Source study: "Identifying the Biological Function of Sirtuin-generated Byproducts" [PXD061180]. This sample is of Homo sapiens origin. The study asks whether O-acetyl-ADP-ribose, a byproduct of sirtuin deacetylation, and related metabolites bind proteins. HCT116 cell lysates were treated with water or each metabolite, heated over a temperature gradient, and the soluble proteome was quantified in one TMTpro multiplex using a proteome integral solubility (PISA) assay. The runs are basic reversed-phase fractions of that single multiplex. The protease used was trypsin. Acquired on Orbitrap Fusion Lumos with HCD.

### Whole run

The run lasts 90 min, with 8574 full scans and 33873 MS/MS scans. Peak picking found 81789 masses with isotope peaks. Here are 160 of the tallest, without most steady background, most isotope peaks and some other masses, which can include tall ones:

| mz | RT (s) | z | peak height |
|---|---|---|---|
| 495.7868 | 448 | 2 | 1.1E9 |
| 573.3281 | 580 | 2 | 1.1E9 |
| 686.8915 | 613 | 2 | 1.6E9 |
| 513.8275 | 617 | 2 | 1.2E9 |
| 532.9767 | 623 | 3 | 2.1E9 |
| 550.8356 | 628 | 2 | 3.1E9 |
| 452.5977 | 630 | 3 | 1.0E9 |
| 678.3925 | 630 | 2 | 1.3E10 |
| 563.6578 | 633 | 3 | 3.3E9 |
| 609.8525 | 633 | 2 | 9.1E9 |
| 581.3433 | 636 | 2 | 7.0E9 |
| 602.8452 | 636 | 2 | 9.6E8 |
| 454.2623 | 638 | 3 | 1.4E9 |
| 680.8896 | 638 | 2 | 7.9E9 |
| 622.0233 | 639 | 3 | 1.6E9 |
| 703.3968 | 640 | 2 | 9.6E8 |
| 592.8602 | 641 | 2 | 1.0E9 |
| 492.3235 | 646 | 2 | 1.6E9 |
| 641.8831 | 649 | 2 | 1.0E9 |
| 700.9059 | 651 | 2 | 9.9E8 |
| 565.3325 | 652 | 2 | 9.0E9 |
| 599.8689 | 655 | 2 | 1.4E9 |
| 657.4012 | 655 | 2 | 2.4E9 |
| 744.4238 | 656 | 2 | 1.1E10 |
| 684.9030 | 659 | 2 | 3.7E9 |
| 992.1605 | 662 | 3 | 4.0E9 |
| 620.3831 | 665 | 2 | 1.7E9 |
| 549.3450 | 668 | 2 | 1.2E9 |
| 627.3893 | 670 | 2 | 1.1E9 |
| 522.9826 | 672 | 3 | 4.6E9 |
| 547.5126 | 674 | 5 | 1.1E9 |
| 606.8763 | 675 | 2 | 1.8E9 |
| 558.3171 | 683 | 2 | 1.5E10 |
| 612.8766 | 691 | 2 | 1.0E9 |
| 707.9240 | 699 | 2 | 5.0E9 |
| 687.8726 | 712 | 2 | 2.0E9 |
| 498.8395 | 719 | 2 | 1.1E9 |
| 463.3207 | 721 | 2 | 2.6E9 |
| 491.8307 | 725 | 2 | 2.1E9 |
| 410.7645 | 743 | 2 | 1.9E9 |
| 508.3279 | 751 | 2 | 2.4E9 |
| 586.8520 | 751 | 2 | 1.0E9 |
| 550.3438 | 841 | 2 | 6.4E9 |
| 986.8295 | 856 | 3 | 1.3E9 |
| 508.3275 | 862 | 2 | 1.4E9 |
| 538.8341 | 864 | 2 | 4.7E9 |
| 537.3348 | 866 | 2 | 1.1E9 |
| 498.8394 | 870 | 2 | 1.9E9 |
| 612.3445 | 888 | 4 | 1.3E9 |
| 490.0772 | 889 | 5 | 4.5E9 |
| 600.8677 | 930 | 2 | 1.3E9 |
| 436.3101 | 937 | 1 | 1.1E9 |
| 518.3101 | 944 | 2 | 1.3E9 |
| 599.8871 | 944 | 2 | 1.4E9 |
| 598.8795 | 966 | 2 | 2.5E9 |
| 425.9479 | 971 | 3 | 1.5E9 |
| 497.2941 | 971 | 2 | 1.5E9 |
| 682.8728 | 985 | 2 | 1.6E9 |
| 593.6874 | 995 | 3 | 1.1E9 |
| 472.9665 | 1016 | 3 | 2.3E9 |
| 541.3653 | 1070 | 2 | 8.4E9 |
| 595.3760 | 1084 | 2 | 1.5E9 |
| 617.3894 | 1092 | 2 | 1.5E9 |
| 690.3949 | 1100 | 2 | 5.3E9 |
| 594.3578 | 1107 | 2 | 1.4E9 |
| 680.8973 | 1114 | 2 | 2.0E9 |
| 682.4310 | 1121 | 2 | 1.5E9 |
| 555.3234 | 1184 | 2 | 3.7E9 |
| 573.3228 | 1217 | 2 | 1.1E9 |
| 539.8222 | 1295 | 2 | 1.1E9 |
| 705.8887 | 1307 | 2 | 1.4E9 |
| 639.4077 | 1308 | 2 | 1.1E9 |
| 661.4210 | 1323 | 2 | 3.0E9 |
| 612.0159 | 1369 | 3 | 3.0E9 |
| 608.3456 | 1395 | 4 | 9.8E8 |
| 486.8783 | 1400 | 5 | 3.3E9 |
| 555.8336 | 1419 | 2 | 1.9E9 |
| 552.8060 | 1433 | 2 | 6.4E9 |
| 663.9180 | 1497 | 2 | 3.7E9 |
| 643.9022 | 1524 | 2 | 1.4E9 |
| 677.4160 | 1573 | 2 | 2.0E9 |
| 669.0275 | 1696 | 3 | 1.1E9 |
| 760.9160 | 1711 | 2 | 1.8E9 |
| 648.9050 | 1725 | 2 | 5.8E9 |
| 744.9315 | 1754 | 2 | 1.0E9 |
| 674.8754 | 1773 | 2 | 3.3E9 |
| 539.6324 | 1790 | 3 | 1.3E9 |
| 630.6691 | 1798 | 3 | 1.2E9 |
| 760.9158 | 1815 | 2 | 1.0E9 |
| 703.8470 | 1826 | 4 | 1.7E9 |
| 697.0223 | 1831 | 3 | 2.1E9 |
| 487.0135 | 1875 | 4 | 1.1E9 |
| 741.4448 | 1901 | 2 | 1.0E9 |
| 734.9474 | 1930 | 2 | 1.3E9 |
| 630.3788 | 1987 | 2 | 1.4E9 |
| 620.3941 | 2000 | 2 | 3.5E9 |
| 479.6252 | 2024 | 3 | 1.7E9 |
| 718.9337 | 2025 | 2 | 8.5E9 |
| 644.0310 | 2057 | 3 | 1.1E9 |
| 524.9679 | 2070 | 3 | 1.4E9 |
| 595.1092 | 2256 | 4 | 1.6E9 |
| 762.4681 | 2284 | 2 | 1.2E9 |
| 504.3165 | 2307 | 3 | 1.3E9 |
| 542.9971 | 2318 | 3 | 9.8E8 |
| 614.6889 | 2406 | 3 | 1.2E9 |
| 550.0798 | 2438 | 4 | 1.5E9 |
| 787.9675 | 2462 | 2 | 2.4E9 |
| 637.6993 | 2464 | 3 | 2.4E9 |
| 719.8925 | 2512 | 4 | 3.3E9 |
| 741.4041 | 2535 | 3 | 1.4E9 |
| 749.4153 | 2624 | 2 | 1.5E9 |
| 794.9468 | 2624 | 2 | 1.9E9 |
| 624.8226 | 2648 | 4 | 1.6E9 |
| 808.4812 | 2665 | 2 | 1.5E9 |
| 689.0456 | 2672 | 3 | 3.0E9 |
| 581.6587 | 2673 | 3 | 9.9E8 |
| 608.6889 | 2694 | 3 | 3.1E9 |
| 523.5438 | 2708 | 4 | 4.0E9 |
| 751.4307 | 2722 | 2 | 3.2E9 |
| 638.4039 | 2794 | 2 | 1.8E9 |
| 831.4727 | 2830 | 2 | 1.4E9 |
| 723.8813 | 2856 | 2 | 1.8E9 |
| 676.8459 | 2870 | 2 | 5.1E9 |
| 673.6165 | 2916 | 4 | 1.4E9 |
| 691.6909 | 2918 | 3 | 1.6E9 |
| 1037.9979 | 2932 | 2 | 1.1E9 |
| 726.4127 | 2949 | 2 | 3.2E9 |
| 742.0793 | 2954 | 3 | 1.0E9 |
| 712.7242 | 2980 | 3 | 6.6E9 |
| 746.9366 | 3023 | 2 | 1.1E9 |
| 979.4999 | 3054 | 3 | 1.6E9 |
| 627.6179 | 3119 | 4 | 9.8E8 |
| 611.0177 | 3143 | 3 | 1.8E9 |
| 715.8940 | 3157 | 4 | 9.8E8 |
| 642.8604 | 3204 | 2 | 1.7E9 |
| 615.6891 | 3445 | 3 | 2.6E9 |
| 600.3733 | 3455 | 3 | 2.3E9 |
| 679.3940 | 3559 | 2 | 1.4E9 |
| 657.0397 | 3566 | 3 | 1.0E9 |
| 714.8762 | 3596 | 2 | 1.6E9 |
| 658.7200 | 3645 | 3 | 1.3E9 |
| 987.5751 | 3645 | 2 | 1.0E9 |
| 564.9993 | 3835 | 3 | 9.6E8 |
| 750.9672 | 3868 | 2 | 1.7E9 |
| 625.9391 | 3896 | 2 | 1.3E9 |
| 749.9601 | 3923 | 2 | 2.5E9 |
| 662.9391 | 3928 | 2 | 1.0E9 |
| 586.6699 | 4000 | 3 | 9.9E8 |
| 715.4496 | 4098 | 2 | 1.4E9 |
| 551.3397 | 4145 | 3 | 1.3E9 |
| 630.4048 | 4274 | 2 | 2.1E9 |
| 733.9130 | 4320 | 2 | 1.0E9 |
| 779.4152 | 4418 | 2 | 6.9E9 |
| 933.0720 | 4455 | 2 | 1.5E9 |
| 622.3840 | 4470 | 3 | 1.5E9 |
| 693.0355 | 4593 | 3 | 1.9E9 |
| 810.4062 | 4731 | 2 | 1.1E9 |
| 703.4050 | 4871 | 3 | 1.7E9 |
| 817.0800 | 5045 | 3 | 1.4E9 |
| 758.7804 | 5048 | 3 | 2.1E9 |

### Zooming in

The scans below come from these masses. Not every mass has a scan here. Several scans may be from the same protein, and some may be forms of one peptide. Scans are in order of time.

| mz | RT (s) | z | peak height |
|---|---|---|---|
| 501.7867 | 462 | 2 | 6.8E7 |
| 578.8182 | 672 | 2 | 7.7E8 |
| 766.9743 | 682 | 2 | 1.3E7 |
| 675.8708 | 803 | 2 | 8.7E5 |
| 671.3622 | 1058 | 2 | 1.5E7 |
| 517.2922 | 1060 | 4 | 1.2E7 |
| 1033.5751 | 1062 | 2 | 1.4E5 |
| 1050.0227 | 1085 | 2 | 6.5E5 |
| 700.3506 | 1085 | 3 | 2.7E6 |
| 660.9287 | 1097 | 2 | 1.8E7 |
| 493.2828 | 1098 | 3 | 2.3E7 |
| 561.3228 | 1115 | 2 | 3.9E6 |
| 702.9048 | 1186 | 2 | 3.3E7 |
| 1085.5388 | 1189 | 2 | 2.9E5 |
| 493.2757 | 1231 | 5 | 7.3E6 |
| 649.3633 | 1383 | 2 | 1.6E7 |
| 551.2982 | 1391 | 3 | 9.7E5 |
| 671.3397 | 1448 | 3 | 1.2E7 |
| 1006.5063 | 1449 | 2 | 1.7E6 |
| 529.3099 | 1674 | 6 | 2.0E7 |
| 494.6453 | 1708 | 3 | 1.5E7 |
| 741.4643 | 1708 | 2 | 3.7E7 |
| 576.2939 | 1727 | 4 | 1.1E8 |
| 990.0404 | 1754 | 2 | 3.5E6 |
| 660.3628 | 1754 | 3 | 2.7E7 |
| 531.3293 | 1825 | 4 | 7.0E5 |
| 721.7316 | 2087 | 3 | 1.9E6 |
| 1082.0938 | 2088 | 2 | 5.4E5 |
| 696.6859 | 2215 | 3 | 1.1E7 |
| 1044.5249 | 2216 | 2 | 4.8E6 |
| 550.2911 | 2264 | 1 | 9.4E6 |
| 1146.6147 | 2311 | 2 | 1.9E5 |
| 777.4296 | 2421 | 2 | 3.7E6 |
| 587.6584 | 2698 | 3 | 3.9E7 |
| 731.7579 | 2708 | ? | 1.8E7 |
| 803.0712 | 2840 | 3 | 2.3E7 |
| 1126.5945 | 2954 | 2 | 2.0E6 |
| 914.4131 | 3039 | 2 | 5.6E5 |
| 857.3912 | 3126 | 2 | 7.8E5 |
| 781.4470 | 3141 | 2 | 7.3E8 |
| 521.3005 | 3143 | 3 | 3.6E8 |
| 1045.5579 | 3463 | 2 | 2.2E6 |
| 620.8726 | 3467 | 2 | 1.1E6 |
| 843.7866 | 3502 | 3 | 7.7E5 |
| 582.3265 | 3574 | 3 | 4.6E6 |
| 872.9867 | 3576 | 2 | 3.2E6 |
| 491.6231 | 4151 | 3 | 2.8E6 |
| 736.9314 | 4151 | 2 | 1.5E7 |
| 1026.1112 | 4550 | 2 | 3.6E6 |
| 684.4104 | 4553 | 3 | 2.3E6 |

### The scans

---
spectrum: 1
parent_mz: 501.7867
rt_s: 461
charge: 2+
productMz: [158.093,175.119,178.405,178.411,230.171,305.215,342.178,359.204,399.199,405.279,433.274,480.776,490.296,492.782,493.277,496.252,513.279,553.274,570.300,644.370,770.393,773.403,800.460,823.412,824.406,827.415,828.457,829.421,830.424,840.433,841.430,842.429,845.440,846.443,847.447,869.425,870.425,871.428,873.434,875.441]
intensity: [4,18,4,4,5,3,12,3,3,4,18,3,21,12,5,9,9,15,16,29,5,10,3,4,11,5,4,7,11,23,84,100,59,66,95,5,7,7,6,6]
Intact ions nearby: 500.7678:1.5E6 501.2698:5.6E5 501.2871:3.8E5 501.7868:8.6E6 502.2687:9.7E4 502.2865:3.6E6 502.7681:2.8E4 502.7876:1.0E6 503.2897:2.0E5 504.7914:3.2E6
Fragment assignments: 175.119: y1, 359.204: y3, 513.279: y5, 570.300: y6, 433.274: b1, 490.296: b2, 644.370: b4, 828.457: b6, 158.093: y1-NH3, 342.178: y3-NH3, 399.199: y4-NH3, 496.252: y5-NH3, 553.274: y6-NH3, 405.279: a1, 800.460: a6, 492.782: parent-H2O^2, 493.277: parent-NH3^2, 305.215: cleaved tag
Best match: (+304.21)-QGPGPSR
Probability correct: 98%
Next best: n/a
From: Keratin, type I cytoskeletal 19 (KRT19, P08727) (or a close relative)

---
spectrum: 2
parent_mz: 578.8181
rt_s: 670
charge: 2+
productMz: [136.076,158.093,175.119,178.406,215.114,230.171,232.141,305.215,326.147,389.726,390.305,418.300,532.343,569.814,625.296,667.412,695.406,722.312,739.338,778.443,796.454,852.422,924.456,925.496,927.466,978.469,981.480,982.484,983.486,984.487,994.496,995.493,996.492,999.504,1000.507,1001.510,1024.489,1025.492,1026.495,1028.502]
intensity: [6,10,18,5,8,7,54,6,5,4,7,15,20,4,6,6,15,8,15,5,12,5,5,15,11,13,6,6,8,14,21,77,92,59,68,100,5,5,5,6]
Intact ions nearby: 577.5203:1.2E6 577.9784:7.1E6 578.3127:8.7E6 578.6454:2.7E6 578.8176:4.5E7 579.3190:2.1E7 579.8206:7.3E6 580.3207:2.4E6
Fragment assignments: 175.119: y1, 232.141: y2, 625.296: y5, 739.338: y6, 418.300: b1, 532.343: b2, 695.406: b3, 796.454: b4, 925.496: b5, 158.093: y1-NH3, 215.114: y2-NH3, 722.312: y6-NH3, 778.443: b4-H2O, 390.305: a1, 667.412: a3, 569.814: parent-H2O^2, 136.076: imm Y, 305.215: cleaved tag
Best match: (+304.21)-INYTEGR
Probability correct: 99%
Next best: n/a
From: Glucose-6-phosphate isomerase (GPI, P06744)

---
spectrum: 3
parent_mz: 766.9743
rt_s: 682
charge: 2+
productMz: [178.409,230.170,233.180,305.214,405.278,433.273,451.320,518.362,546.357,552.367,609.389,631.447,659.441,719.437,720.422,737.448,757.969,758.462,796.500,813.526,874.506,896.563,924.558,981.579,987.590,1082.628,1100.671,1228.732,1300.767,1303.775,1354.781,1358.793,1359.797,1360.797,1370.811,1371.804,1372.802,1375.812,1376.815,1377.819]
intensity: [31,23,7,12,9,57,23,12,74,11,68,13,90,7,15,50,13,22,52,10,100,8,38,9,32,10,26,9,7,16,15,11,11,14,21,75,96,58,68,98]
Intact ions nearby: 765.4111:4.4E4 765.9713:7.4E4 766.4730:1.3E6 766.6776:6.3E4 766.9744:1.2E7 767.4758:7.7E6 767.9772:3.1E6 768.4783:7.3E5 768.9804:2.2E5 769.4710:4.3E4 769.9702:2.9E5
Fragment assignments: 451.320: y1, 552.367: y2, 609.389: y3, 737.448: y4, 874.506: y5, 987.590: y6, 1100.671: y7, 433.273: b1, 546.357: b2, 659.441: b3, 796.500: b4, 924.558: b5, 981.579: b6, 1082.628: b7, 719.437: y4-H2O, 720.422: y4-NH3, 405.278: a1, 518.362: a2, 631.447: a3, 896.563: a5, 757.969: parent-H2O^2, 758.462: parent-NH3^2, 305.214: cleaved tag
Best match: (+304.21)-QLIHQGTK(+304.21)
Probability correct: 99%
Next best: n/a
From: Glucose-6-phosphate isomerase (GPI, P06744)

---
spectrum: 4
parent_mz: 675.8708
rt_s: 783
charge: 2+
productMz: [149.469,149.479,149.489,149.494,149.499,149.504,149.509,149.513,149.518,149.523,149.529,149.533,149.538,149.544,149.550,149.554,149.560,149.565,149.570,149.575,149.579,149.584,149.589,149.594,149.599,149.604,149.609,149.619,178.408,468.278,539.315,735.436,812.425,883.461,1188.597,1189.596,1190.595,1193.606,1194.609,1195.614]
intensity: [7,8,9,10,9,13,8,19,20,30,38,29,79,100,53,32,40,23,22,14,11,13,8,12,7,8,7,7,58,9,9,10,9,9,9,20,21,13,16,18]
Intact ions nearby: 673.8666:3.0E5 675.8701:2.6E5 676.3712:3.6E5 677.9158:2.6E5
Fragment assignments: 812.425: y7, 883.461: y8, 468.278: b1, 539.315: b2, 735.436: b4
Best match: (+304.21)-YAPVPETNR
Probability correct: 55%
Next best: n/a
From: Xaa-Pro aminopeptidase 1 (XPNPEP1, Q9NQW7), if the peptide is right

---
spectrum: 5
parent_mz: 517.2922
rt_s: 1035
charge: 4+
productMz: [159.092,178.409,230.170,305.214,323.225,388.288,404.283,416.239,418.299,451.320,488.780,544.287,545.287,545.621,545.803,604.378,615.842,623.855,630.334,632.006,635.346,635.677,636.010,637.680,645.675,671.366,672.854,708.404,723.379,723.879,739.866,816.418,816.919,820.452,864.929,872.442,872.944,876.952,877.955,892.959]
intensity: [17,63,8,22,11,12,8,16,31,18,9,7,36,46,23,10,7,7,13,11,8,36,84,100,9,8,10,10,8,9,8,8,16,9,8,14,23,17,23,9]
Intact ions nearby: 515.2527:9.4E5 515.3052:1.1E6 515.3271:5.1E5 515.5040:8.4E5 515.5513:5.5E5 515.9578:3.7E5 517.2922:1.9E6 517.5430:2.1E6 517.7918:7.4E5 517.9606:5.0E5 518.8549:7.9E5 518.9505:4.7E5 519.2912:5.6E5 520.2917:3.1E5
Fragment assignments: 451.320: y1, 708.404: y3, 545.803: y6^2, 623.855: y7^2, 416.239: y7^3, 418.299: b1, 604.378: b2, 820.452: b4, 488.780: b5^2, 672.854: y8-NH3^2, 723.379: y9-NH3^2, 816.418: y10-NH3^2, 671.366: b8-NH3^2, 159.092: imm W, 305.214: cleaved tag, 723.879: y9-NH3^2+i, 816.919: y10-NH3^2+i
Best match: (+304.21)-IWTDRPERPC(+57.02)K(+304.21)
Probability correct: 99%
Next best: n/a
From: Xaa-Pro aminopeptidase 1 (XPNPEP1, Q9NQW7)

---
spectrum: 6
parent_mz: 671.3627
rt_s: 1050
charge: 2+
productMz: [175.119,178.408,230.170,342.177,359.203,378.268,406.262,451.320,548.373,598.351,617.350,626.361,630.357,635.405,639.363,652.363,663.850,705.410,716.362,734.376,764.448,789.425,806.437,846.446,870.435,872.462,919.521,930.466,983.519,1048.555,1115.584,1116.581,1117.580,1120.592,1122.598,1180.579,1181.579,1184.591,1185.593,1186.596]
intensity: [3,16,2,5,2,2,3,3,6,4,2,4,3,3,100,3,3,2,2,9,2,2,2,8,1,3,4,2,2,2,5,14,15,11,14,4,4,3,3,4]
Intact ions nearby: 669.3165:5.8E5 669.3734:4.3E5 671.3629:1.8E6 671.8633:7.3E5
Fragment assignments: 175.119: y1, 359.203: y3, 626.361: y6, 789.425: y7, 406.262: b1, 716.362: b3, 870.435: b5, 983.519: b6, 342.177: y3-NH3, 872.462: y8-CH4SO, 652.363: b3-CH4SO, 806.437: b5-CH4SO, 919.521: b6-CH4SO, 378.268: a1, 639.363: parent-CH4SO^2
Best match: (+304.21)-TM(+15.99)YPGLPSR
Probability correct: 90%
Next best: n/a
From: Actin-related protein 2 (ACTR2, P61160)

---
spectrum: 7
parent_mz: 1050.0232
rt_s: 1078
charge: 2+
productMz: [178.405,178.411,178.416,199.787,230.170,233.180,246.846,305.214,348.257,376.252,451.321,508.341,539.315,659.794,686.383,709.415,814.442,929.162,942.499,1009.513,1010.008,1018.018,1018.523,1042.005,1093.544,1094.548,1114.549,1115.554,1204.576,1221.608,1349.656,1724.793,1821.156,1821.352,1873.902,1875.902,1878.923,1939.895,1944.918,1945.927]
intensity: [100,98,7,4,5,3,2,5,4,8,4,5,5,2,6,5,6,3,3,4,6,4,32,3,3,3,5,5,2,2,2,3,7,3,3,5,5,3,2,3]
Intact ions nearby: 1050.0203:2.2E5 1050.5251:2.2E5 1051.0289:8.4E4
Fragment assignments: 451.321: y1, 508.341: y2, 709.415: y4, 376.252: b1, 539.315: b2, 686.383: b3, 814.442: b4, 942.499: b5, 1114.549: b7, 1093.544: y8-CH4SO, 1221.608: y9-CH4SO, 1349.656: y10-CH4SO, 348.257: a1, 1018.018: parent-CH4SO^2, 305.214: cleaved tag, 1094.548: y8-CH4SO+i, 1115.554: b7+i
Best match: (+304.21)-AYFQQGDM(+15.99)ESNGK(+304.21)
Probability correct: 90%
Next best: n/a
From: Glucose-6-phosphate isomerase (GPI, P06744)

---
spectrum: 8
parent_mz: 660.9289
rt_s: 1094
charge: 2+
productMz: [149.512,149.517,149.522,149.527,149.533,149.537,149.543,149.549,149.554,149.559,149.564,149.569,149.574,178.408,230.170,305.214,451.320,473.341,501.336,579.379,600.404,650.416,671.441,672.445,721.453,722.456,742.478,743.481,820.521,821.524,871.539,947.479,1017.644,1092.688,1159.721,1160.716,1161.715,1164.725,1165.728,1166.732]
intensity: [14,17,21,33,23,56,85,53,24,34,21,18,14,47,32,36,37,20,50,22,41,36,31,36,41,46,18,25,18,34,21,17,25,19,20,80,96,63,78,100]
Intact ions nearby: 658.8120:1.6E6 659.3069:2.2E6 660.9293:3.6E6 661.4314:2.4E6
Fragment assignments: 451.320: y1, 579.379: y2, 650.416: y3, 721.453: y4, 820.521: y5, 501.336: b2, 600.404: b3, 671.441: b4, 742.478: b5, 473.341: a2, 305.214: cleaved tag
Best match: (+304.21)-PVVAAQK(+304.21)
Probability correct: 99%
Next best: n/a
From: Zinc finger CCCH domain-containing protein 15 (ZC3H15, Q8WU90)

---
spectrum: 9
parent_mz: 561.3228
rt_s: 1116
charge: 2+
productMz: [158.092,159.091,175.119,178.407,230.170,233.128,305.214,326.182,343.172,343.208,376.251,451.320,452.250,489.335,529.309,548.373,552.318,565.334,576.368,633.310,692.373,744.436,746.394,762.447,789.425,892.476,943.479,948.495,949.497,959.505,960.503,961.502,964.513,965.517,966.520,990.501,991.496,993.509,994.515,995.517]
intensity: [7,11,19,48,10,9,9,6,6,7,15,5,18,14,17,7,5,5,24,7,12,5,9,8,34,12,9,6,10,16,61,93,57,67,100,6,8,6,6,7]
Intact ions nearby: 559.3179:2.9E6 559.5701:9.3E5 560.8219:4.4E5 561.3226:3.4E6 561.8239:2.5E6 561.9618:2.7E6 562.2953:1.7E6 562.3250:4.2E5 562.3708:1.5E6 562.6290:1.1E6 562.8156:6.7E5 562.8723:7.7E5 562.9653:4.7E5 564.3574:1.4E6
Fragment assignments: 175.119: y1, 633.310: y5, 746.394: y6, 376.251: b1, 489.335: b2, 576.368: b3, 762.447: b4, 158.092: y1-NH3, 343.172: y3-NH3, 744.436: b4-H2O, 548.373: a3, 552.318: parent-H2O^2, 159.091: imm W, 305.214: cleaved tag
Best match: (+304.21)-AISWQGR
Probability correct: 99%
Next best: n/a
From: Lysine-specific demethylase 5C (KDM5C, P41229)

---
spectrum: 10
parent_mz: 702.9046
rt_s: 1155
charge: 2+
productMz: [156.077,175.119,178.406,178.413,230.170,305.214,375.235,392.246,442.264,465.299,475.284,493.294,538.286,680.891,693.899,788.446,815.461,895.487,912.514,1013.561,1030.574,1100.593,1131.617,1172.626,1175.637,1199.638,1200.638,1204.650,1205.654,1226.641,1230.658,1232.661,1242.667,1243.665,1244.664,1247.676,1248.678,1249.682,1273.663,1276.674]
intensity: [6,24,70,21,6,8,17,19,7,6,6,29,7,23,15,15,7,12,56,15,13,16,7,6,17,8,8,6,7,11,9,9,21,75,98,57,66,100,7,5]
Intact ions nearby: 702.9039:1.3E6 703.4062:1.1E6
Fragment assignments: 175.119: y1, 375.235: y3, 815.461: y7, 912.514: y8, 1013.561: y9, 392.246: b1, 493.294: b2, 788.446: b5, 1030.574: b7, 1131.617: b8, 895.487: y8-NH3, 475.284: b2-H2O, 465.299: a2, 693.899: parent-H2O^2, 538.286: PPTLE internal, 305.214: cleaved tag
Best match: (+304.21)-STPPTLETVR
Probability correct: 99%
Next best: n/a
From: RING finger protein 214 (RNF214, Q8ND24)

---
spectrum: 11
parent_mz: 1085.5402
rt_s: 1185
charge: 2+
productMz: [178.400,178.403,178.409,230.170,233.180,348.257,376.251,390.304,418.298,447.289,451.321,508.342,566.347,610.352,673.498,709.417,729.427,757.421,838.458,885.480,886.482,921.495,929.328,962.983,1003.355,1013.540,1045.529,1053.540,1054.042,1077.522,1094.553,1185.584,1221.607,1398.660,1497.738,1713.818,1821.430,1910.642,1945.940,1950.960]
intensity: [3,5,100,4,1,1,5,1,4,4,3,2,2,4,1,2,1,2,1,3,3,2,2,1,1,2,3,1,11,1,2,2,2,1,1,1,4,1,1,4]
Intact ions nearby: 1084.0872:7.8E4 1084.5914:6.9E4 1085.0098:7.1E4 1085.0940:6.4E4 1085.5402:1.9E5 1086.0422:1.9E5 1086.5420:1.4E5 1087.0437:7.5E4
Relative to scan 7, this peptide measures about 71.03 Da heavier. Recurring here: that scan's b1, y1, y2 and y4. Moved by the same mass: that scan's b2 to 610.352 (b3 here), b3 to 757.421 (b4 here), b4 to 885.480 (b5 here), b5 to 1013.540 (b6 here), b7 to 1185.584 (b8 here).
Fragment assignments: 451.321: y1, 508.342: y2, 709.417: y4, 838.458: y5, 376.251: b1, 447.289: b2, 610.352: b3, 757.421: b4, 885.480: b5, 1013.540: b6, 1185.584: b8, 921.495: y6-CH4SO, 1221.607: y9-CH4SO, 1053.540: b7-NH3, 348.257: a1, 729.427: a4, 886.482: b5+i
Best match: (+304.21)-AAYFQQGDM(+15.99)ESNGK(+304.21)
Probability correct: 99%
Next best: n/a
From: Glucose-6-phosphate isomerase (GPI, P06744)

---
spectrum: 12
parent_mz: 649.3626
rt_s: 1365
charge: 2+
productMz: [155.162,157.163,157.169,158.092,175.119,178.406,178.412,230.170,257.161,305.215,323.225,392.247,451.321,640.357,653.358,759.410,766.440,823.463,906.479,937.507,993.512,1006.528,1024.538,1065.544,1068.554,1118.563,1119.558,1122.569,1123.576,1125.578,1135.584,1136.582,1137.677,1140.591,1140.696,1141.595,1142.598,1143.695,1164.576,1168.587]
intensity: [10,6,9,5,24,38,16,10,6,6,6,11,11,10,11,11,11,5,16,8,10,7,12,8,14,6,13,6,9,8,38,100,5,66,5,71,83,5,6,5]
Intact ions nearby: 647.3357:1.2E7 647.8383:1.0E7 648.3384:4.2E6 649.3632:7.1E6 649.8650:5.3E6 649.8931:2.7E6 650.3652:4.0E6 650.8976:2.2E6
Fragment assignments: 175.119: y1, 759.410: y9, 906.479: y10, 392.247: b1, 653.358: b4, 766.440: b5, 823.463: b6, 937.507: b8, 1024.538: b9, 158.092: y1-NH3, 257.161: y2-NH3, 1006.528: b9-H2O, 640.357: parent-H2O^2, 305.215: cleaved tag
Best match: (+304.21)-SFGGLGGGSVR
Probability correct: 99%
Next best: n/a
From: Keratin, type I cytoskeletal 19 (KRT19, P08727) (or a close relative)

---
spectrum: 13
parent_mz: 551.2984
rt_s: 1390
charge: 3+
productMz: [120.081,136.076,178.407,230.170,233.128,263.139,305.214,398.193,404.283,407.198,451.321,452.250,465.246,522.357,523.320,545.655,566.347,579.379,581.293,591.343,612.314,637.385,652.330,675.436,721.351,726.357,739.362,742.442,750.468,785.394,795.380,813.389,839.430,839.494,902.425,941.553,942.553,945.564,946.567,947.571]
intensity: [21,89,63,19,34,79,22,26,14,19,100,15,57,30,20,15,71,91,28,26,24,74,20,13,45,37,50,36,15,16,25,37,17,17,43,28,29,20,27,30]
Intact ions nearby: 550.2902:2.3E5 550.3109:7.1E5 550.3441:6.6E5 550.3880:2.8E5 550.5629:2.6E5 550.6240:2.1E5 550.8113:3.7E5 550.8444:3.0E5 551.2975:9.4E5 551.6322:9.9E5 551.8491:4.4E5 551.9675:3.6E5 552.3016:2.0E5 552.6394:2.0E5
Fragment assignments: 451.321: y1, 566.347: y2, 637.385: y3, 750.468: y4, 452.250: b1, 581.293: b2, 652.330: b3, 739.362: b4, 902.425: b5, 721.351: b4-H2O, 136.076: imm Y, 305.214: cleaved tag
Best match: (+304.21)-M(+15.99)EASYLADK(+304.21)
Probability correct: 99%
Next best: n/a
From: GRIP and coiled-coil domain-containing protein 1 (GCC1, Q96CN9)

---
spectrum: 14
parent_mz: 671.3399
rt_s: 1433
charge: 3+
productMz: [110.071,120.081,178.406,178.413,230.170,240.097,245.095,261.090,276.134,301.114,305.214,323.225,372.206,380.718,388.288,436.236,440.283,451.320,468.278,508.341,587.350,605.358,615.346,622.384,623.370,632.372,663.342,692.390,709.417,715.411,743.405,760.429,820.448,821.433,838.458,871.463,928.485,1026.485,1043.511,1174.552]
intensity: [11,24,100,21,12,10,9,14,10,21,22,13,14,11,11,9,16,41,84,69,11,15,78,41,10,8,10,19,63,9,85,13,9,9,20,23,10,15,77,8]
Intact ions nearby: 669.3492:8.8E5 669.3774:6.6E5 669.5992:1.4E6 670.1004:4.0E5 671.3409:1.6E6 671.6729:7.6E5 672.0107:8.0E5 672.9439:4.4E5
Relative to scan 7, the neutral mass is about 87.03 Da lighter. Shared peaks include scan 7's y1, y2 and y4.
Fragment assignments: 451.320: y1, 508.341: y2, 622.384: y3, 709.417: y4, 838.458: y5, 468.278: b1, 615.346: b2, 743.405: b3, 871.463: b4, 928.485: b5, 1043.511: b6, 1174.552: b7, 605.358: y3-NH3, 692.390: y4-NH3, 820.448: y5-H2O, 821.433: y5-NH3, 1026.485: b6-NH3, 440.283: a1, 587.350: a2, 715.411: a3, 261.090: ME internal, 276.134: FQ internal, 301.114: QGD internal, 120.081: imm F, 305.214: cleaved tag
Best match: (+304.21)-YFQQGDMESNGK(+304.21)
Probability correct: 99%
Next best: n/a
From: Glucose-6-phosphate isomerase (GPI, P06744)

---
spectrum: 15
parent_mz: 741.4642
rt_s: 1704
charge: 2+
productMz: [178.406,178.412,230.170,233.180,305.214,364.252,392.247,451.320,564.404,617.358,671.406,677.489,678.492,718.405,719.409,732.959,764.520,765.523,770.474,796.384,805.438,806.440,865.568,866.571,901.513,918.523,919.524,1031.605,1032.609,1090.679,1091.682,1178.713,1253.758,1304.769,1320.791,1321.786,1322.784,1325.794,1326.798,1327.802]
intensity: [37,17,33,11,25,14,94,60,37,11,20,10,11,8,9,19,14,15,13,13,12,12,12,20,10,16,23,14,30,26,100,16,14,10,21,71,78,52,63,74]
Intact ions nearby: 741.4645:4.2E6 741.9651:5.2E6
Fragment assignments: 451.320: y1, 564.404: y2, 677.489: y3, 764.520: y4, 865.568: y5, 1090.679: y7, 392.247: b1, 617.358: b3, 718.405: b4, 805.438: b5, 918.523: b6, 1031.605: b7, 364.252: a1, 305.214: cleaved tag
Best match: (+304.21)-SPQTSILK(+304.21)
Probability correct: 99%
Next best: n/a
From: RING finger protein 214 (RNF214, Q8ND24)

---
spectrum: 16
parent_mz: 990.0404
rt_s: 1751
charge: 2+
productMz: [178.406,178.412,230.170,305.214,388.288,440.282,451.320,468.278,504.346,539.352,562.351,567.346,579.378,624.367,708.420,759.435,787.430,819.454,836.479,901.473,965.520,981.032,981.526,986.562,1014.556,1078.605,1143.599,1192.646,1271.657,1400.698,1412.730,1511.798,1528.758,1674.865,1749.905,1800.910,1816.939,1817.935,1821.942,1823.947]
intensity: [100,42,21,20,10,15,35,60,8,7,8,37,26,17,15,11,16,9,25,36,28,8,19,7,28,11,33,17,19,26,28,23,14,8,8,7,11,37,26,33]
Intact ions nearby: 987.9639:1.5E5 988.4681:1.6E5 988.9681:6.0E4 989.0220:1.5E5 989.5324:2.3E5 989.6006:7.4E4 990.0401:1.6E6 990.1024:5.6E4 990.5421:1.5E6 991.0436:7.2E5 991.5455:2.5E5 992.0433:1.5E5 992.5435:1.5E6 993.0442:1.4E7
Fragment assignments: 451.320: y1, 579.378: y2, 708.420: y3, 836.479: y4, 965.520: y5, 1078.605: y6, 1192.646: y7, 1412.730: y9, 1511.798: y10, 468.278: b1, 567.346: b2, 624.367: b3, 787.430: b4, 901.473: b5, 1014.556: b6, 1143.599: b7, 1271.657: b8, 1400.698: b9, 1528.758: b10, 562.351: y2-NH3, 819.454: y4-NH3, 440.282: a1, 539.352: a2, 759.435: a4, 986.562: a6, 981.032: parent-H2O^2, 981.526: parent-NH3^2, 305.214: cleaved tag
Best match: (+304.21)-YVGYNIEQEQK(+304.21)
Probability correct: 99%
Next best: n/a
From: Actin-related protein 2 (ACTR2, P61160)

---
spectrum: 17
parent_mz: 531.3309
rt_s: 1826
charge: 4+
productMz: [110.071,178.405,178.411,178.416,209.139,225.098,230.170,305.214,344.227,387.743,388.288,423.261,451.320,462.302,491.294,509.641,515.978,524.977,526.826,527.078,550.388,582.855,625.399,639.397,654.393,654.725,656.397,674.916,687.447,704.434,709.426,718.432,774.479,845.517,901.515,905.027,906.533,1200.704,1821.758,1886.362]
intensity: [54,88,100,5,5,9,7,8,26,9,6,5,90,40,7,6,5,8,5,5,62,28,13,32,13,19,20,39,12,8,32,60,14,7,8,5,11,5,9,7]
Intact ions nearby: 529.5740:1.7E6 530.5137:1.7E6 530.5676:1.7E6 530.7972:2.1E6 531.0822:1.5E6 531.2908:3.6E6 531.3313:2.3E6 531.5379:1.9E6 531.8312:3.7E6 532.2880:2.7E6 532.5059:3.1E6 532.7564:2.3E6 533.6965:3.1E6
Fragment assignments: 451.320: y1, 550.388: y2, 687.447: y3, 344.227: y3^2, 774.479: y4, 387.743: y4^2, 845.517: y5, 423.261: y5^2, 491.294: b1, 462.302: b2^2, 582.855: b5^2, 639.397: b6^2, 674.916: b7^2, 718.432: b8^2, 524.977: b9^3, 709.426: b8-H2O^2, 526.826: parent-H2O^4, 527.078: parent-NH3^4, 225.098: SH internal, 110.071: imm H, 305.214: cleaved tag
Best match: (+304.21)-WK(+304.21)PGSLASHVK(+304.21)
Probability correct: 99%
Next best: n/a
From: Cyclin-dependent kinase 1 (CDK1, P06493)

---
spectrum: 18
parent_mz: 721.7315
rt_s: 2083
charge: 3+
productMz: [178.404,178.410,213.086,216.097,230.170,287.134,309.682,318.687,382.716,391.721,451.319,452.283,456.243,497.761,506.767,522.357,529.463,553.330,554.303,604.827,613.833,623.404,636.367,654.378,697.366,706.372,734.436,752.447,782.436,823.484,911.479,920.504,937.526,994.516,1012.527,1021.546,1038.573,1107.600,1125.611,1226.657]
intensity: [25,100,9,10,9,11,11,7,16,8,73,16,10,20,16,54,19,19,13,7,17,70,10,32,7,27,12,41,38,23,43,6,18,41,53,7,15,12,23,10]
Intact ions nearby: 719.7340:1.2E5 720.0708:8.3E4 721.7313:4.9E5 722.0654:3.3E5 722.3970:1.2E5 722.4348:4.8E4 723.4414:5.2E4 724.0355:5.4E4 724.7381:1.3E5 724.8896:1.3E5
Fragment assignments: 451.319: y1, 522.357: y2, 623.404: y3, 752.447: y4, 823.484: y5, 937.526: y6, 1038.573: y7, 452.283: b1, 553.330: b2, 654.378: b3, 782.436: b4, 911.479: b5, 1012.527: b6, 1125.611: b7, 1226.657: b8, 734.436: y4-H2O, 920.504: y6-NH3, 1021.546: y7-NH3, 636.367: b3-H2O, 994.516: b6-H2O, 1107.600: b7-H2O, 216.097: TN internal, 287.134: TNA internal
Best match: (+304.21)-FTTQETITNAETAK(+304.21)
Probability correct: 99%
Next best: n/a
From: Glucose-6-phosphate isomerase (GPI, P06744)

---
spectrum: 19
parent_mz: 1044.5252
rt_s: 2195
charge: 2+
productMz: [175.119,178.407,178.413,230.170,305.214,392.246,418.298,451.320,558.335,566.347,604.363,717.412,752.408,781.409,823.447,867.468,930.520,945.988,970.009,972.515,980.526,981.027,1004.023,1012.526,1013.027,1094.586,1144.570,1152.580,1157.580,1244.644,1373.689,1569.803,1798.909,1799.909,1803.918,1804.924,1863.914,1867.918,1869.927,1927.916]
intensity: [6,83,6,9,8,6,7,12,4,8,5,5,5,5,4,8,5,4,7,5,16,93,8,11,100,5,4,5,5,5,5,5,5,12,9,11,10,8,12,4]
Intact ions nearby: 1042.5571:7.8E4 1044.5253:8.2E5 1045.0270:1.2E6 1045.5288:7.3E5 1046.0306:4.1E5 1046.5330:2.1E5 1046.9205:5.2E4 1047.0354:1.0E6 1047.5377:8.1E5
Fragment assignments: 175.119: y1, 558.335: y5, 392.246: b1, 781.409: b4, 1157.580: b7, 867.468: y8-CH4SO, 1144.570: y10-CH4SO, 717.412: b4-CH4SO, 930.520: b6-CH4SO, 1012.526: parent-CH4SO^2, 305.214: cleaved tag
Best match: (+304.21)-SM(+15.99)LEVNYPM(+15.99)ENGIVR
Probability correct: 90%
Next best: n/a
From: Actin-related protein 2 (ACTR2, P61160)

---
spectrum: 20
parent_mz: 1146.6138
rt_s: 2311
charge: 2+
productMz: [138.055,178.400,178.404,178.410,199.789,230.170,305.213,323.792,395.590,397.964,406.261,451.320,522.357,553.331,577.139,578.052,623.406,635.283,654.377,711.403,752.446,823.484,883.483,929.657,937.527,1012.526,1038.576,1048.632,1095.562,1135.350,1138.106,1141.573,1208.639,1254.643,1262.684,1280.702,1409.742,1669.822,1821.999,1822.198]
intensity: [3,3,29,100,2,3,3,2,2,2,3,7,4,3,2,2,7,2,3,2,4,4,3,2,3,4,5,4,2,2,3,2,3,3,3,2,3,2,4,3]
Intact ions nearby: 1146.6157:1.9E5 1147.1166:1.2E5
Against scan 18, the neutral mass is about 129.04 Da heavier. The peaks in common include that scan's y1, y2, y3, y4, y5, y6 and y7. Moved by the same mass: that scan's b6 to 1141.573 (b7 here), b7 to 1254.643 (b8 here).
Fragment assignments: 451.320: y1, 522.357: y2, 623.406: y3, 752.446: y4, 823.484: y5, 937.527: y6, 1038.576: y7, 1280.702: y9, 1409.742: y10, 406.261: b1, 553.331: b2, 654.377: b3, 883.483: b5, 1012.526: b6, 1141.573: b7, 1254.643: b8, 1669.822: b12, 1262.684: y9-H2O, 1138.106: parent-NH3^2, 305.213: cleaved tag
Best match: (+304.21)-TFTTQET(+27.99)ITNAETAK(+304.21)
Probability correct: 85%
Next best: n/a
From: Glucose-6-phosphate isomerase (GPI, P06744)

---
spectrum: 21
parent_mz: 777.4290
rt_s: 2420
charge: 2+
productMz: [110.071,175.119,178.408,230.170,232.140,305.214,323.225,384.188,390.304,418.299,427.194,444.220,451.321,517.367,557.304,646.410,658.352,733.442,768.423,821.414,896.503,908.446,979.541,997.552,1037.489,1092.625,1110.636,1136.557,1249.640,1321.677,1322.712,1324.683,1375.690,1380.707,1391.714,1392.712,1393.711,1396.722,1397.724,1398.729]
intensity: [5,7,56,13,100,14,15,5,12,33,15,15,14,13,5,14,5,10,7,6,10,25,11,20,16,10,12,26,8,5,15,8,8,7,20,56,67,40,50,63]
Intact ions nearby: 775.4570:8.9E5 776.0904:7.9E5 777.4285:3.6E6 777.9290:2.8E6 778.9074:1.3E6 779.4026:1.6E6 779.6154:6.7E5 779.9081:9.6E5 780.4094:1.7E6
Fragment assignments: 175.119: y1, 232.140: y2, 444.220: y4, 557.304: y5, 658.352: y6, 821.414: y7, 908.446: y8, 1037.489: y9, 1136.557: y10, 418.299: b1, 517.367: b2, 646.410: b3, 733.442: b4, 896.503: b5, 997.552: b6, 1110.636: b7, 1322.712: b9, 427.194: y4-NH3, 979.541: b6-H2O, 1092.625: b7-H2O, 390.304: a1, 768.423: parent-H2O^2, 305.214: cleaved tag
Best match: (+304.21)-LVESYTLPDGR
Probability correct: 99%
Next best: n/a
From: Actin-related protein 2 (ACTR2, P61160)

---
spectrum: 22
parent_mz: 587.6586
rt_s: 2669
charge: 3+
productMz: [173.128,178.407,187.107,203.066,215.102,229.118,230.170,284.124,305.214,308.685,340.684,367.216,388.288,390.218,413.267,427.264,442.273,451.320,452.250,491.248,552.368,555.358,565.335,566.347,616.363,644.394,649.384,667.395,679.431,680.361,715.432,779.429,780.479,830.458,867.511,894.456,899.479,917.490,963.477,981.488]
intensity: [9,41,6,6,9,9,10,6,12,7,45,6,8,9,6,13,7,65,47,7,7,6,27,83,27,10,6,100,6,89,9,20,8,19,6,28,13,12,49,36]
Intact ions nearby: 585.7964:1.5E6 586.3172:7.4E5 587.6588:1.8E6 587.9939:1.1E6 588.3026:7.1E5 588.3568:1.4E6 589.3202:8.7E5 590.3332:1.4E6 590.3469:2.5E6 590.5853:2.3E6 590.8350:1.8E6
Fragment assignments: 451.320: y1, 566.347: y2, 667.395: y3, 780.479: y4, 867.511: y5, 452.250: b1, 565.335: b2, 680.361: b3, 779.429: b4, 894.456: b5, 981.488: b6, 649.384: y3-H2O, 616.363: b3-CH4SO, 715.432: b4-CH4SO, 830.458: b5-CH4SO, 917.490: b6-CH4SO, 963.477: b6-H2O, 187.107: DV-CO internal, 203.066: DS internal, 215.102: DV internal, 229.118: ID internal, 305.214: cleaved tag
Best match: (+304.21)-M(+15.99)IDVDSLTDK(+304.21)
Probability correct: 99%
Next best: n/a
From: Xaa-Pro aminopeptidase 1 (XPNPEP1, Q9NQW7)

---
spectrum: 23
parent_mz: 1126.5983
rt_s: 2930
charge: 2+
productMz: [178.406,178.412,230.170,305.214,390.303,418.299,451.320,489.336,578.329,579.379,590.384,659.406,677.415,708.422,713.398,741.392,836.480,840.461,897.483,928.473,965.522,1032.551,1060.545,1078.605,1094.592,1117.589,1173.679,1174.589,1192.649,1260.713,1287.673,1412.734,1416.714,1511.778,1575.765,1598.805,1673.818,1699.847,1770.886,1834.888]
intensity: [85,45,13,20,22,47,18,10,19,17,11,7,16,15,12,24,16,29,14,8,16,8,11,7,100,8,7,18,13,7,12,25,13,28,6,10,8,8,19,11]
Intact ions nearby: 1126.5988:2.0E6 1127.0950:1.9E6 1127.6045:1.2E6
Compared with scan 16, the neutral mass is about 273.12 Da heavier. Shared peaks include scan 16's y1, y2, y3, y4, y5, y6, y7 and y9. Moved by the same mass: that scan's b1 to 741.392 (b3 here), b2 to 840.461 (b4 here), b3 to 897.483 (b5 here), b4 to 1060.545 (b6 here), b5 to 1174.589 (b7 here).
Fragment assignments: 451.320: y1, 579.379: y2, 708.422: y3, 836.480: y4, 965.522: y5, 1078.605: y6, 1192.649: y7, 1412.734: y9, 1834.888: y12, 418.299: b1, 578.329: b2, 741.392: b3, 840.461: b4, 897.483: b5, 1060.545: b6, 1174.589: b7, 1287.673: b8, 1416.714: b9, 1673.818: b11, 390.303: a1, 713.398: a3, 1032.551: a6, 1117.589: parent-H2O^2, 305.214: cleaved tag
Best match: (+304.21)-LC(+57.02)YVGYNIEQEQK(+304.21)
Probability correct: 99%
Next best: n/a
From: Actin-related protein 2 (ACTR2, P61160)

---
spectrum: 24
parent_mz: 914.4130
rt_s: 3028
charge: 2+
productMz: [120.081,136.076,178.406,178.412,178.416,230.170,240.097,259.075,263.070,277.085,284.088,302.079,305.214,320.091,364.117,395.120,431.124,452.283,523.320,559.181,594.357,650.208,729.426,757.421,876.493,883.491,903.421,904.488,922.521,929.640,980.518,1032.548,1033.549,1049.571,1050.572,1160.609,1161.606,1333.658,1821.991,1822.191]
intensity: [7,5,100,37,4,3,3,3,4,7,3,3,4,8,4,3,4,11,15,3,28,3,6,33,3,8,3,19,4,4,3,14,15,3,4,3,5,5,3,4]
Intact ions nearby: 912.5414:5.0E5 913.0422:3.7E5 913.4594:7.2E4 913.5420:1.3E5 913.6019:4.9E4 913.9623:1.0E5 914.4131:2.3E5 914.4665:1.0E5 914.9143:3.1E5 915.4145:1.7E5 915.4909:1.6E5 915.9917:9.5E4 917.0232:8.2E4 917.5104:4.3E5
Fragment assignments: 452.283: b1, 523.320: b2, 594.357: b3, 757.421: b4, 904.488: b5, 1032.548: b6, 1160.609: b7, 650.208: y6-H2O, 729.426: a4, 876.493: a5, 320.091: GDM(+15.99) internal, 364.117: M(+15.99)ES internal, 120.081: imm F, 136.076: imm Y, 305.214: cleaved tag, 1033.549: b6+i
Best match: (+304.21)-FAAYFQQGDM(+15.99)ESN
Probability correct: 99%
Next best: n/a
From: Glucose-6-phosphate isomerase (GPI, P06744)

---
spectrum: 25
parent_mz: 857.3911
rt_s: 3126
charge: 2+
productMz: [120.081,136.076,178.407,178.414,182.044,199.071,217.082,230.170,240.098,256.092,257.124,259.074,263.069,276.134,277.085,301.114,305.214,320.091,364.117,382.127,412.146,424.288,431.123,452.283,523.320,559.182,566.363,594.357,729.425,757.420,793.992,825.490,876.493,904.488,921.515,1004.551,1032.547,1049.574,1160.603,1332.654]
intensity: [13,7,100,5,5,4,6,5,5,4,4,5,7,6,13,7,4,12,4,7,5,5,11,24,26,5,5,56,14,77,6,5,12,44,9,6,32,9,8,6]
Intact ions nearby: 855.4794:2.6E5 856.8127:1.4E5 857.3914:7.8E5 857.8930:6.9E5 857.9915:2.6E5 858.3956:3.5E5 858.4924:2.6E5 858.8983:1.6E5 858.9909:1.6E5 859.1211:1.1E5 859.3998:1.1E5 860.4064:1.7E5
Compared with scan 24, this peptide measures about 114.04 Da lighter. The peaks in common include scan 24's b1, b2, b3, b4, b5, b6 and b7.
Fragment assignments: 382.127: y3, 452.283: b1, 523.320: b2, 594.357: b3, 757.420: b4, 904.488: b5, 1032.547: b6, 1160.603: b7, 1332.654: b9, 217.082: y2-H2O, 364.117: y3-H2O, 424.288: a1, 566.363: a3, 729.425: a4, 876.493: a5, 1004.551: a6, 257.124: QQ internal, 259.074: M(+15.99)E-H2O internal, 263.069: DM(+15.99) internal, 276.134: FQ internal, 277.085: M(+15.99)E internal, 301.114: QGD internal, 320.091: GDM(+15.99) internal, 120.081: imm F, 136.076: imm Y, 305.214: cleaved tag
Best match: (+304.21)-FAAYFQQGDM(+15.99)ES
Probability correct: 99%
Next best: n/a
From: Glucose-6-phosphate isomerase (GPI, P06744)

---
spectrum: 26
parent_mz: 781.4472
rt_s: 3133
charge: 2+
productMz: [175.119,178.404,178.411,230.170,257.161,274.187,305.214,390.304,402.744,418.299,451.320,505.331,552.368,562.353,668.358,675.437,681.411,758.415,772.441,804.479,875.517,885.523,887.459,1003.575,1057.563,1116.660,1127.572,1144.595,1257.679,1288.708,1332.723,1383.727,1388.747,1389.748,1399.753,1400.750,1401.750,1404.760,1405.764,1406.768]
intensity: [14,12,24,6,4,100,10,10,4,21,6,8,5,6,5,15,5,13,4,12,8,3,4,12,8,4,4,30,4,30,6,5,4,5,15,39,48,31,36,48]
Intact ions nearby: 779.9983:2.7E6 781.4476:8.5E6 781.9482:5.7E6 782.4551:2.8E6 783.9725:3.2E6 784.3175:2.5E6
Fragment assignments: 175.119: y1, 274.187: y2, 758.415: y7, 887.459: y8, 1057.563: y10, 1144.595: y11, 418.299: b1, 505.331: b2, 562.353: b3, 675.437: b4, 804.479: b5, 875.517: b6, 1003.575: b7, 1116.660: b8, 1288.708: b10, 257.161: y2-NH3, 1127.572: y11-NH3, 390.304: a1, 772.441: parent-H2O^2, 305.214: cleaved tag
Best match: (+304.21)-ISGIEAQLGDVR
Probability correct: 99%
Next best: n/a
From: Keratin, type I cytoskeletal 19 (KRT19, P08727) (or a close relative)

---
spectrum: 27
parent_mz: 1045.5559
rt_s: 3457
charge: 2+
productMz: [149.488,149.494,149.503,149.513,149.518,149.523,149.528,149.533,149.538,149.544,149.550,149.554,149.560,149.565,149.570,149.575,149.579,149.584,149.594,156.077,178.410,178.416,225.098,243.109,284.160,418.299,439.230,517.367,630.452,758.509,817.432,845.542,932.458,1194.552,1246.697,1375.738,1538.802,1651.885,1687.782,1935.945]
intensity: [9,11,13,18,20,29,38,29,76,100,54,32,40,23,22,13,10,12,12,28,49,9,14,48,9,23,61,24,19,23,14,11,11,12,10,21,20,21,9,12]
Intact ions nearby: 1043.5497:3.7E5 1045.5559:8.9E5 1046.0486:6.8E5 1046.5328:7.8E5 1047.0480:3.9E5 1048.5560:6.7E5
Fragment assignments: 156.077: y1, 243.109: y2, 439.230: y4, 418.299: b1, 517.367: b2, 630.452: b3, 758.509: b4, 845.542: b5, 1246.697: b10, 1375.738: b11, 1538.802: b12, 1651.885: b13, 225.098: y2-H2O, 284.160: PVS internal
Best match: (+304.21)-LVIQSTGGGEEYLPVSH
Probability correct: 99%
Next best: n/a
From: Probable E3 ubiquitin-protein ligase HERC4 (HERC4, Q5GLZ8)

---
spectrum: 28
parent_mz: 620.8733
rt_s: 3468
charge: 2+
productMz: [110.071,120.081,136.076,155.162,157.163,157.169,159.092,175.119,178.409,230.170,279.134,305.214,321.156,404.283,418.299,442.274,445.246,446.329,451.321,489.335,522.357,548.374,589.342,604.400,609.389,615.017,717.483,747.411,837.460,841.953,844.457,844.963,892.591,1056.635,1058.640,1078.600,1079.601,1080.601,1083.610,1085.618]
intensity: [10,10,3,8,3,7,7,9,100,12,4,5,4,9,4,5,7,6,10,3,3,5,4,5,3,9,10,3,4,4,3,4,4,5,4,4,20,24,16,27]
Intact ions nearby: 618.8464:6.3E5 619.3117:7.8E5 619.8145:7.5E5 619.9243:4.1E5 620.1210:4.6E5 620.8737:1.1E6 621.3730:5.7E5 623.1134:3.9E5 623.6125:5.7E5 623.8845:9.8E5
Fragment assignments: 175.119: y1, 837.460: y6, 404.283: b1, 604.400: b3, 717.483: b4, 321.156: y2-NH3, 136.076: imm Y, 159.092: imm W, 305.214: cleaved tag
Best match: (+304.21)-VVTLWYR
Probability correct: 90%
Next best: n/a
From: Cyclin-dependent kinase 1 (CDK1, P06493) (or a close relative)

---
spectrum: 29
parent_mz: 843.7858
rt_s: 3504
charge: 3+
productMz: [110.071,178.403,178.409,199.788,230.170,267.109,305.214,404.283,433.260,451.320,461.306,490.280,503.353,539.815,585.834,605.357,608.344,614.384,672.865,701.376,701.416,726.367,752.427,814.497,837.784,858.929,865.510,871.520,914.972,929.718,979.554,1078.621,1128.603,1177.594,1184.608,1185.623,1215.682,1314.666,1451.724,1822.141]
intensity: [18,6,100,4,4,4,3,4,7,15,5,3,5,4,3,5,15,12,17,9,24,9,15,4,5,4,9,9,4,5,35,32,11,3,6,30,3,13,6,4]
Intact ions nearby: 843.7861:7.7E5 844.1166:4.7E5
Fragment assignments: 451.320: y1, 614.384: y2, 701.416: y3, 814.497: y4, 871.520: y5, 1128.603: y7, 1185.623: y8, 1314.666: y9, 1451.724: y10, 726.367: y10^2, 461.306: b2, 605.357: b4, 752.427: b5, 865.510: b6, 979.554: b7, 1078.621: b8, 1215.682: b9, 608.344: b9^2, 672.865: b10^2, 701.376: b11^2, 914.972: b15^2, 837.784: parent-H2O^3, 267.109: HE internal, 110.071: imm H, 305.214: cleaved tag
Best match: (+304.21)-GVGSFLNVHEGPC(+57.02)GISYK(+304.21)
Probability correct: 99%
Next best: n/a
From: Xaa-Pro aminopeptidase 1 (XPNPEP1, Q9NQW7)

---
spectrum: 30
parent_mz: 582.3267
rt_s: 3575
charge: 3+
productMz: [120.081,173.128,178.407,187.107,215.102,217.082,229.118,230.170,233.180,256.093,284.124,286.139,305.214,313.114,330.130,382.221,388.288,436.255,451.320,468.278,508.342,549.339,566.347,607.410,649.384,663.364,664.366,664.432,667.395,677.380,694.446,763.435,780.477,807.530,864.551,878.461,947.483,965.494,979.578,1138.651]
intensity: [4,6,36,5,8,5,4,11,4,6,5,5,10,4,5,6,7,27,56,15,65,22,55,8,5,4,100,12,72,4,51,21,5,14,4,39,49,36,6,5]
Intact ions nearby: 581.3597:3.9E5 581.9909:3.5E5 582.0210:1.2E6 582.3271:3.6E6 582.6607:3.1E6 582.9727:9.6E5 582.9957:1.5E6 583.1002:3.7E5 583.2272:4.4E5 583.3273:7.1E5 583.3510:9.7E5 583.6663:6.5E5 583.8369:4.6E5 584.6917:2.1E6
Against scan 22, the neutral mass is about 16.00 Da lighter. The peaks in common include that scan's y1, y2, y3 and y4. Shifted by that mass: scan 22's b1 to 436.255, b2 to 549.339, b3 to 664.366, b4 to 763.435, b5 to 878.461.
Fragment assignments: 451.320: y1, 566.347: y2, 667.395: y3, 780.477: y4, 436.255: b1, 549.339: b2, 664.366: b3, 763.435: b4, 878.461: b5, 965.494: b6, 649.384: y3-H2O, 947.483: b6-H2O, 187.107: DV-CO internal, 215.102: DV internal, 217.082: TD internal, 229.118: ID internal, 330.130: DVD internal, 305.214: cleaved tag
Best match: (+304.21)-MIDVDSLTDK(+304.21)
Probability correct: 99%
Next best: n/a
From: Xaa-Pro aminopeptidase 1 (XPNPEP1, Q9NQW7)

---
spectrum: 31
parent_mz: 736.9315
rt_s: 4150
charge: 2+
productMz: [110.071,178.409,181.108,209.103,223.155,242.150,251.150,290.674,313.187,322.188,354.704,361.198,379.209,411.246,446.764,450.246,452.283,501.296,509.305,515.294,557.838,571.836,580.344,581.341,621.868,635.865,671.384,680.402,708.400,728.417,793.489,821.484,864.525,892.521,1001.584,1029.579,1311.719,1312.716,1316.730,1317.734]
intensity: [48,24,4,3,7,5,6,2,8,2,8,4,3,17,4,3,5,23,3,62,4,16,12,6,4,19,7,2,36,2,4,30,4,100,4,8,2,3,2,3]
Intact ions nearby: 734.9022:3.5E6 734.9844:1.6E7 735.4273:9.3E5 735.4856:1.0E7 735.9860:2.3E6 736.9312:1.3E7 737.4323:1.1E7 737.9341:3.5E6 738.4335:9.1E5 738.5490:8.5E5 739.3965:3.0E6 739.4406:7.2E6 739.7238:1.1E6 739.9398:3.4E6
Fragment assignments: 581.341: y5, 452.283: b1, 509.305: b2, 580.344: b3, 708.400: b4, 821.484: b5, 892.521: b6, 1029.579: b7, 515.294: b7^2, 571.836: b8^2, 635.865: b9^2, 671.384: b10^2, 313.187: y3-H2O, 680.402: a4, 793.489: a5, 864.525: a6, 1001.584: a7, 728.417: parent-NH3^2, 181.108: AH-CO internal, 209.103: AH internal, 223.155: HI-CO internal, 242.150: QL internal, 251.150: HI internal, 322.188: LAH internal, 379.209: HIQ internal, 450.246: QLAH internal, 110.071: imm H
Best match: (+304.21)-FGAQLAHIQAL
Probability correct: 99%
Next best: n/a
From: Keratin, type I cytoskeletal 19 (KRT19, P08727) (or a close relative)

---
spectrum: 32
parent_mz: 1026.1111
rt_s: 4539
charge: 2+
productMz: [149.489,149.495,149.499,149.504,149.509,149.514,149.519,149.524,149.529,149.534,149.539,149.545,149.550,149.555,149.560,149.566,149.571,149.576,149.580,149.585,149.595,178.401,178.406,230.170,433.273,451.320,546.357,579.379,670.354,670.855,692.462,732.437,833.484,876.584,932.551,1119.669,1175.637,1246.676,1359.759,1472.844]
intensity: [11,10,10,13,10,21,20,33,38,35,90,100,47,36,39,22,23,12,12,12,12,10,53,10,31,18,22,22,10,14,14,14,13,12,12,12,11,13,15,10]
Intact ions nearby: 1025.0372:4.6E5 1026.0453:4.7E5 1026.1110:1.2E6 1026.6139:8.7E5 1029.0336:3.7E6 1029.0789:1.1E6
Fragment assignments: 451.320: y1, 579.379: y2, 692.462: y3, 876.584: y5, 1119.669: y7, 433.273: b1, 546.357: b2, 732.437: b3, 833.484: b4, 932.551: b5, 1175.637: b7, 1246.676: b8, 1359.759: b9, 1472.844: b10
Best match: (+304.21)-QIWTVNEALIQK(+304.21)
Probability correct: 99%
Next best: n/a
From: Probable E3 ubiquitin-protein ligase HERC4 (HERC4, Q5GLZ8)

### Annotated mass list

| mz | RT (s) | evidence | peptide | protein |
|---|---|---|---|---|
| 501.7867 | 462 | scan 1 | (+304.21)-QGPGPSR | KRT19 (or a close relative) |
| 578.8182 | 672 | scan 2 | (+304.21)-INYTEGR | GPI |
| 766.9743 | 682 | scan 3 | (+304.21)-QLIHQGTK(+304.21) | GPI |
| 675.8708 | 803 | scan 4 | (+304.21)-YAPVPETNR (uncertain) | XPNPEP1, if the peptide is right |
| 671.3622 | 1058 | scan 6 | (+304.21)-TM(+15.99)YPGLPSR | ACTR2 |
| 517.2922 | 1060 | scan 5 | (+304.21)-IWTDRPERPC(+57.02)K(+304.21) | XPNPEP1 |
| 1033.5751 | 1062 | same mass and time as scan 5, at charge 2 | (+304.21)-IWTDRPERPC(+57.02)K(+304.21) | XPNPEP1 |
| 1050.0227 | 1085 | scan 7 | (+304.21)-AYFQQGDM(+15.99)ESNGK(+304.21) | GPI |
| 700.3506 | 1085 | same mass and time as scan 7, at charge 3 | (+304.21)-AYFQQGDM(+15.99)ESNGK(+304.21) | GPI |
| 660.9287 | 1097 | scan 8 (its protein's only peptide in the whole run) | (+304.21)-PVVAAQK(+304.21) | ZC3H15 (rests on one peptide) |
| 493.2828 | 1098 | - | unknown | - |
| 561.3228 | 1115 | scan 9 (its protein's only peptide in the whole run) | (+304.21)-AISWQGR | KDM5C (rests on one peptide) |
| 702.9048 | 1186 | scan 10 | (+304.21)-STPPTLETVR | RNF214 |
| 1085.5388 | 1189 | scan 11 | (+304.21)-AAYFQQGDM(+15.99)ESNGK(+304.21) | GPI |
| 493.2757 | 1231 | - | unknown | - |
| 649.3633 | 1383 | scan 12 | (+304.21)-SFGGLGGGSVR | KRT19 (or a close relative) |
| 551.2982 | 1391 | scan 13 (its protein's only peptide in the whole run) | (+304.21)-M(+15.99)EASYLADK(+304.21) | GCC1 (rests on one peptide) |
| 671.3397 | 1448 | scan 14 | (+304.21)-YFQQGDMESNGK(+304.21) | GPI |
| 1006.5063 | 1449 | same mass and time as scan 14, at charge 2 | (+304.21)-YFQQGDMESNGK(+304.21) | GPI |
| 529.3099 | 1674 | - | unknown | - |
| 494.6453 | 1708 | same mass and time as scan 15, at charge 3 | (+304.21)-SPQTSILK(+304.21) | RNF214 |
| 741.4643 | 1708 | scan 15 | (+304.21)-SPQTSILK(+304.21) | RNF214 |
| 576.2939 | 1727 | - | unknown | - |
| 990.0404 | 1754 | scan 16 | (+304.21)-YVGYNIEQEQK(+304.21) | ACTR2 |
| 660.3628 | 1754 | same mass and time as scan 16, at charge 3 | (+304.21)-YVGYNIEQEQK(+304.21) | ACTR2 |
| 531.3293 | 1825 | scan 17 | (+304.21)-WK(+304.21)PGSLASHVK(+304.21) | CDK1 |
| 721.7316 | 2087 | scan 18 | (+304.21)-FTTQETITNAETAK(+304.21) | GPI |
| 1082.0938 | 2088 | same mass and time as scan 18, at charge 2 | (+304.21)-FTTQETITNAETAK(+304.21) | GPI |
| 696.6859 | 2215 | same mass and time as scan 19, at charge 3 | (+304.21)-SM(+15.99)LEVNYPM(+15.99)ENGIVR | ACTR2 |
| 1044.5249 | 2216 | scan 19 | (+304.21)-SM(+15.99)LEVNYPM(+15.99)ENGIVR | ACTR2 |
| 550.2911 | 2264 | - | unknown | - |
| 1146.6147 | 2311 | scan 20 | (+304.21)-TFTTQET(+27.99)ITNAETAK(+304.21) | GPI |
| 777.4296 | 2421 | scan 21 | (+304.21)-LVESYTLPDGR | ACTR2 |
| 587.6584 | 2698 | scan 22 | (+304.21)-M(+15.99)IDVDSLTDK(+304.21) | XPNPEP1 |
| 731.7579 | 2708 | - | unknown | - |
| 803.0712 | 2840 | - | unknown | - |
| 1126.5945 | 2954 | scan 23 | (+304.21)-LC(+57.02)YVGYNIEQEQK(+304.21) | ACTR2 |
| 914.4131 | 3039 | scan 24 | (+304.21)-FAAYFQQGDM(+15.99)ESN | GPI |
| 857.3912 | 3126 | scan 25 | (+304.21)-FAAYFQQGDM(+15.99)ES | GPI |
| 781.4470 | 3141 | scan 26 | (+304.21)-ISGIEAQLGDVR | KRT19 (or a close relative) |
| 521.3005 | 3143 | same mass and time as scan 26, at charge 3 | (+304.21)-ISGIEAQLGDVR | KRT19 (or a close relative) |
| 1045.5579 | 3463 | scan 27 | (+304.21)-LVIQSTGGGEEYLPVSH | HERC4 |
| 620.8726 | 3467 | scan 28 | (+304.21)-VVTLWYR | CDK1 (or a close relative) |
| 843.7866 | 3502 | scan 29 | (+304.21)-GVGSFLNVHEGPC(+57.02)GISYK(+304.21) | XPNPEP1 |
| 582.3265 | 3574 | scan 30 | (+304.21)-MIDVDSLTDK(+304.21) | XPNPEP1 |
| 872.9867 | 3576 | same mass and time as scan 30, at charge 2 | (+304.21)-MIDVDSLTDK(+304.21) | XPNPEP1 |
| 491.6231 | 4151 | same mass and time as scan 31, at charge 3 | (+304.21)-FGAQLAHIQAL | KRT19 (or a close relative) |
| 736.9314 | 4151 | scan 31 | (+304.21)-FGAQLAHIQAL | KRT19 (or a close relative) |
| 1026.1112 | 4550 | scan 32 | (+304.21)-QIWTVNEALIQK(+304.21) | HERC4 |
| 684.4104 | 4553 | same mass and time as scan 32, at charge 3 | (+304.21)-QIWTVNEALIQK(+304.21) | HERC4 |

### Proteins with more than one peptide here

- Scans 1, 12, 26 and 31: 4 peptides of Keratin, type I cytoskeletal 19 (KRT19, P08727). These scans cover residues 14-24, 119-125 and 331-353 of its 400 residues.
- Scans 2, 3, 7, 11, 14, 18, 20, 24 and 25: 9 peptides of Glucose-6-phosphate isomerase (GPI, P06744). These scans cover residues 90-96, 212-226, 348-362 and 393-400 of its 558 residues.
- Scans 5, 22, 29 and 30: 3 peptides of Xaa-Pro aminopeptidase 1 (XPNPEP1, Q9NQW7). These scans cover residues 154-164, 490-507 and 571-580 of its 623 residues. Scan 4 may belong here too.
- Scans 6, 16, 19, 21 and 23: 5 peptides of Actin-related protein 2 (ACTR2, P61160). These scans cover residues 66-80, 220-232, 240-250 and 308-316 of its 394 residues.
- Scans 10 and 15: 2 peptides of RING finger protein 214 (RNF214, Q8ND24). These scans cover residues 154-161 and 383-392 of its 703 residues.
- Scans 17 and 28: 2 peptides of Cyclin-dependent kinase 1 (CDK1, P06493). These scans cover residues 164-170 and 244-254 of its 297 residues. 1 of the peptides could also come from a close relative.
- Scans 27 and 32: 2 peptides of Probable E3 ubiquitin-protein ligase HERC4 (HERC4, Q5GLZ8). These scans cover residues 398-409 and 1007-1023 of its 1057 residues.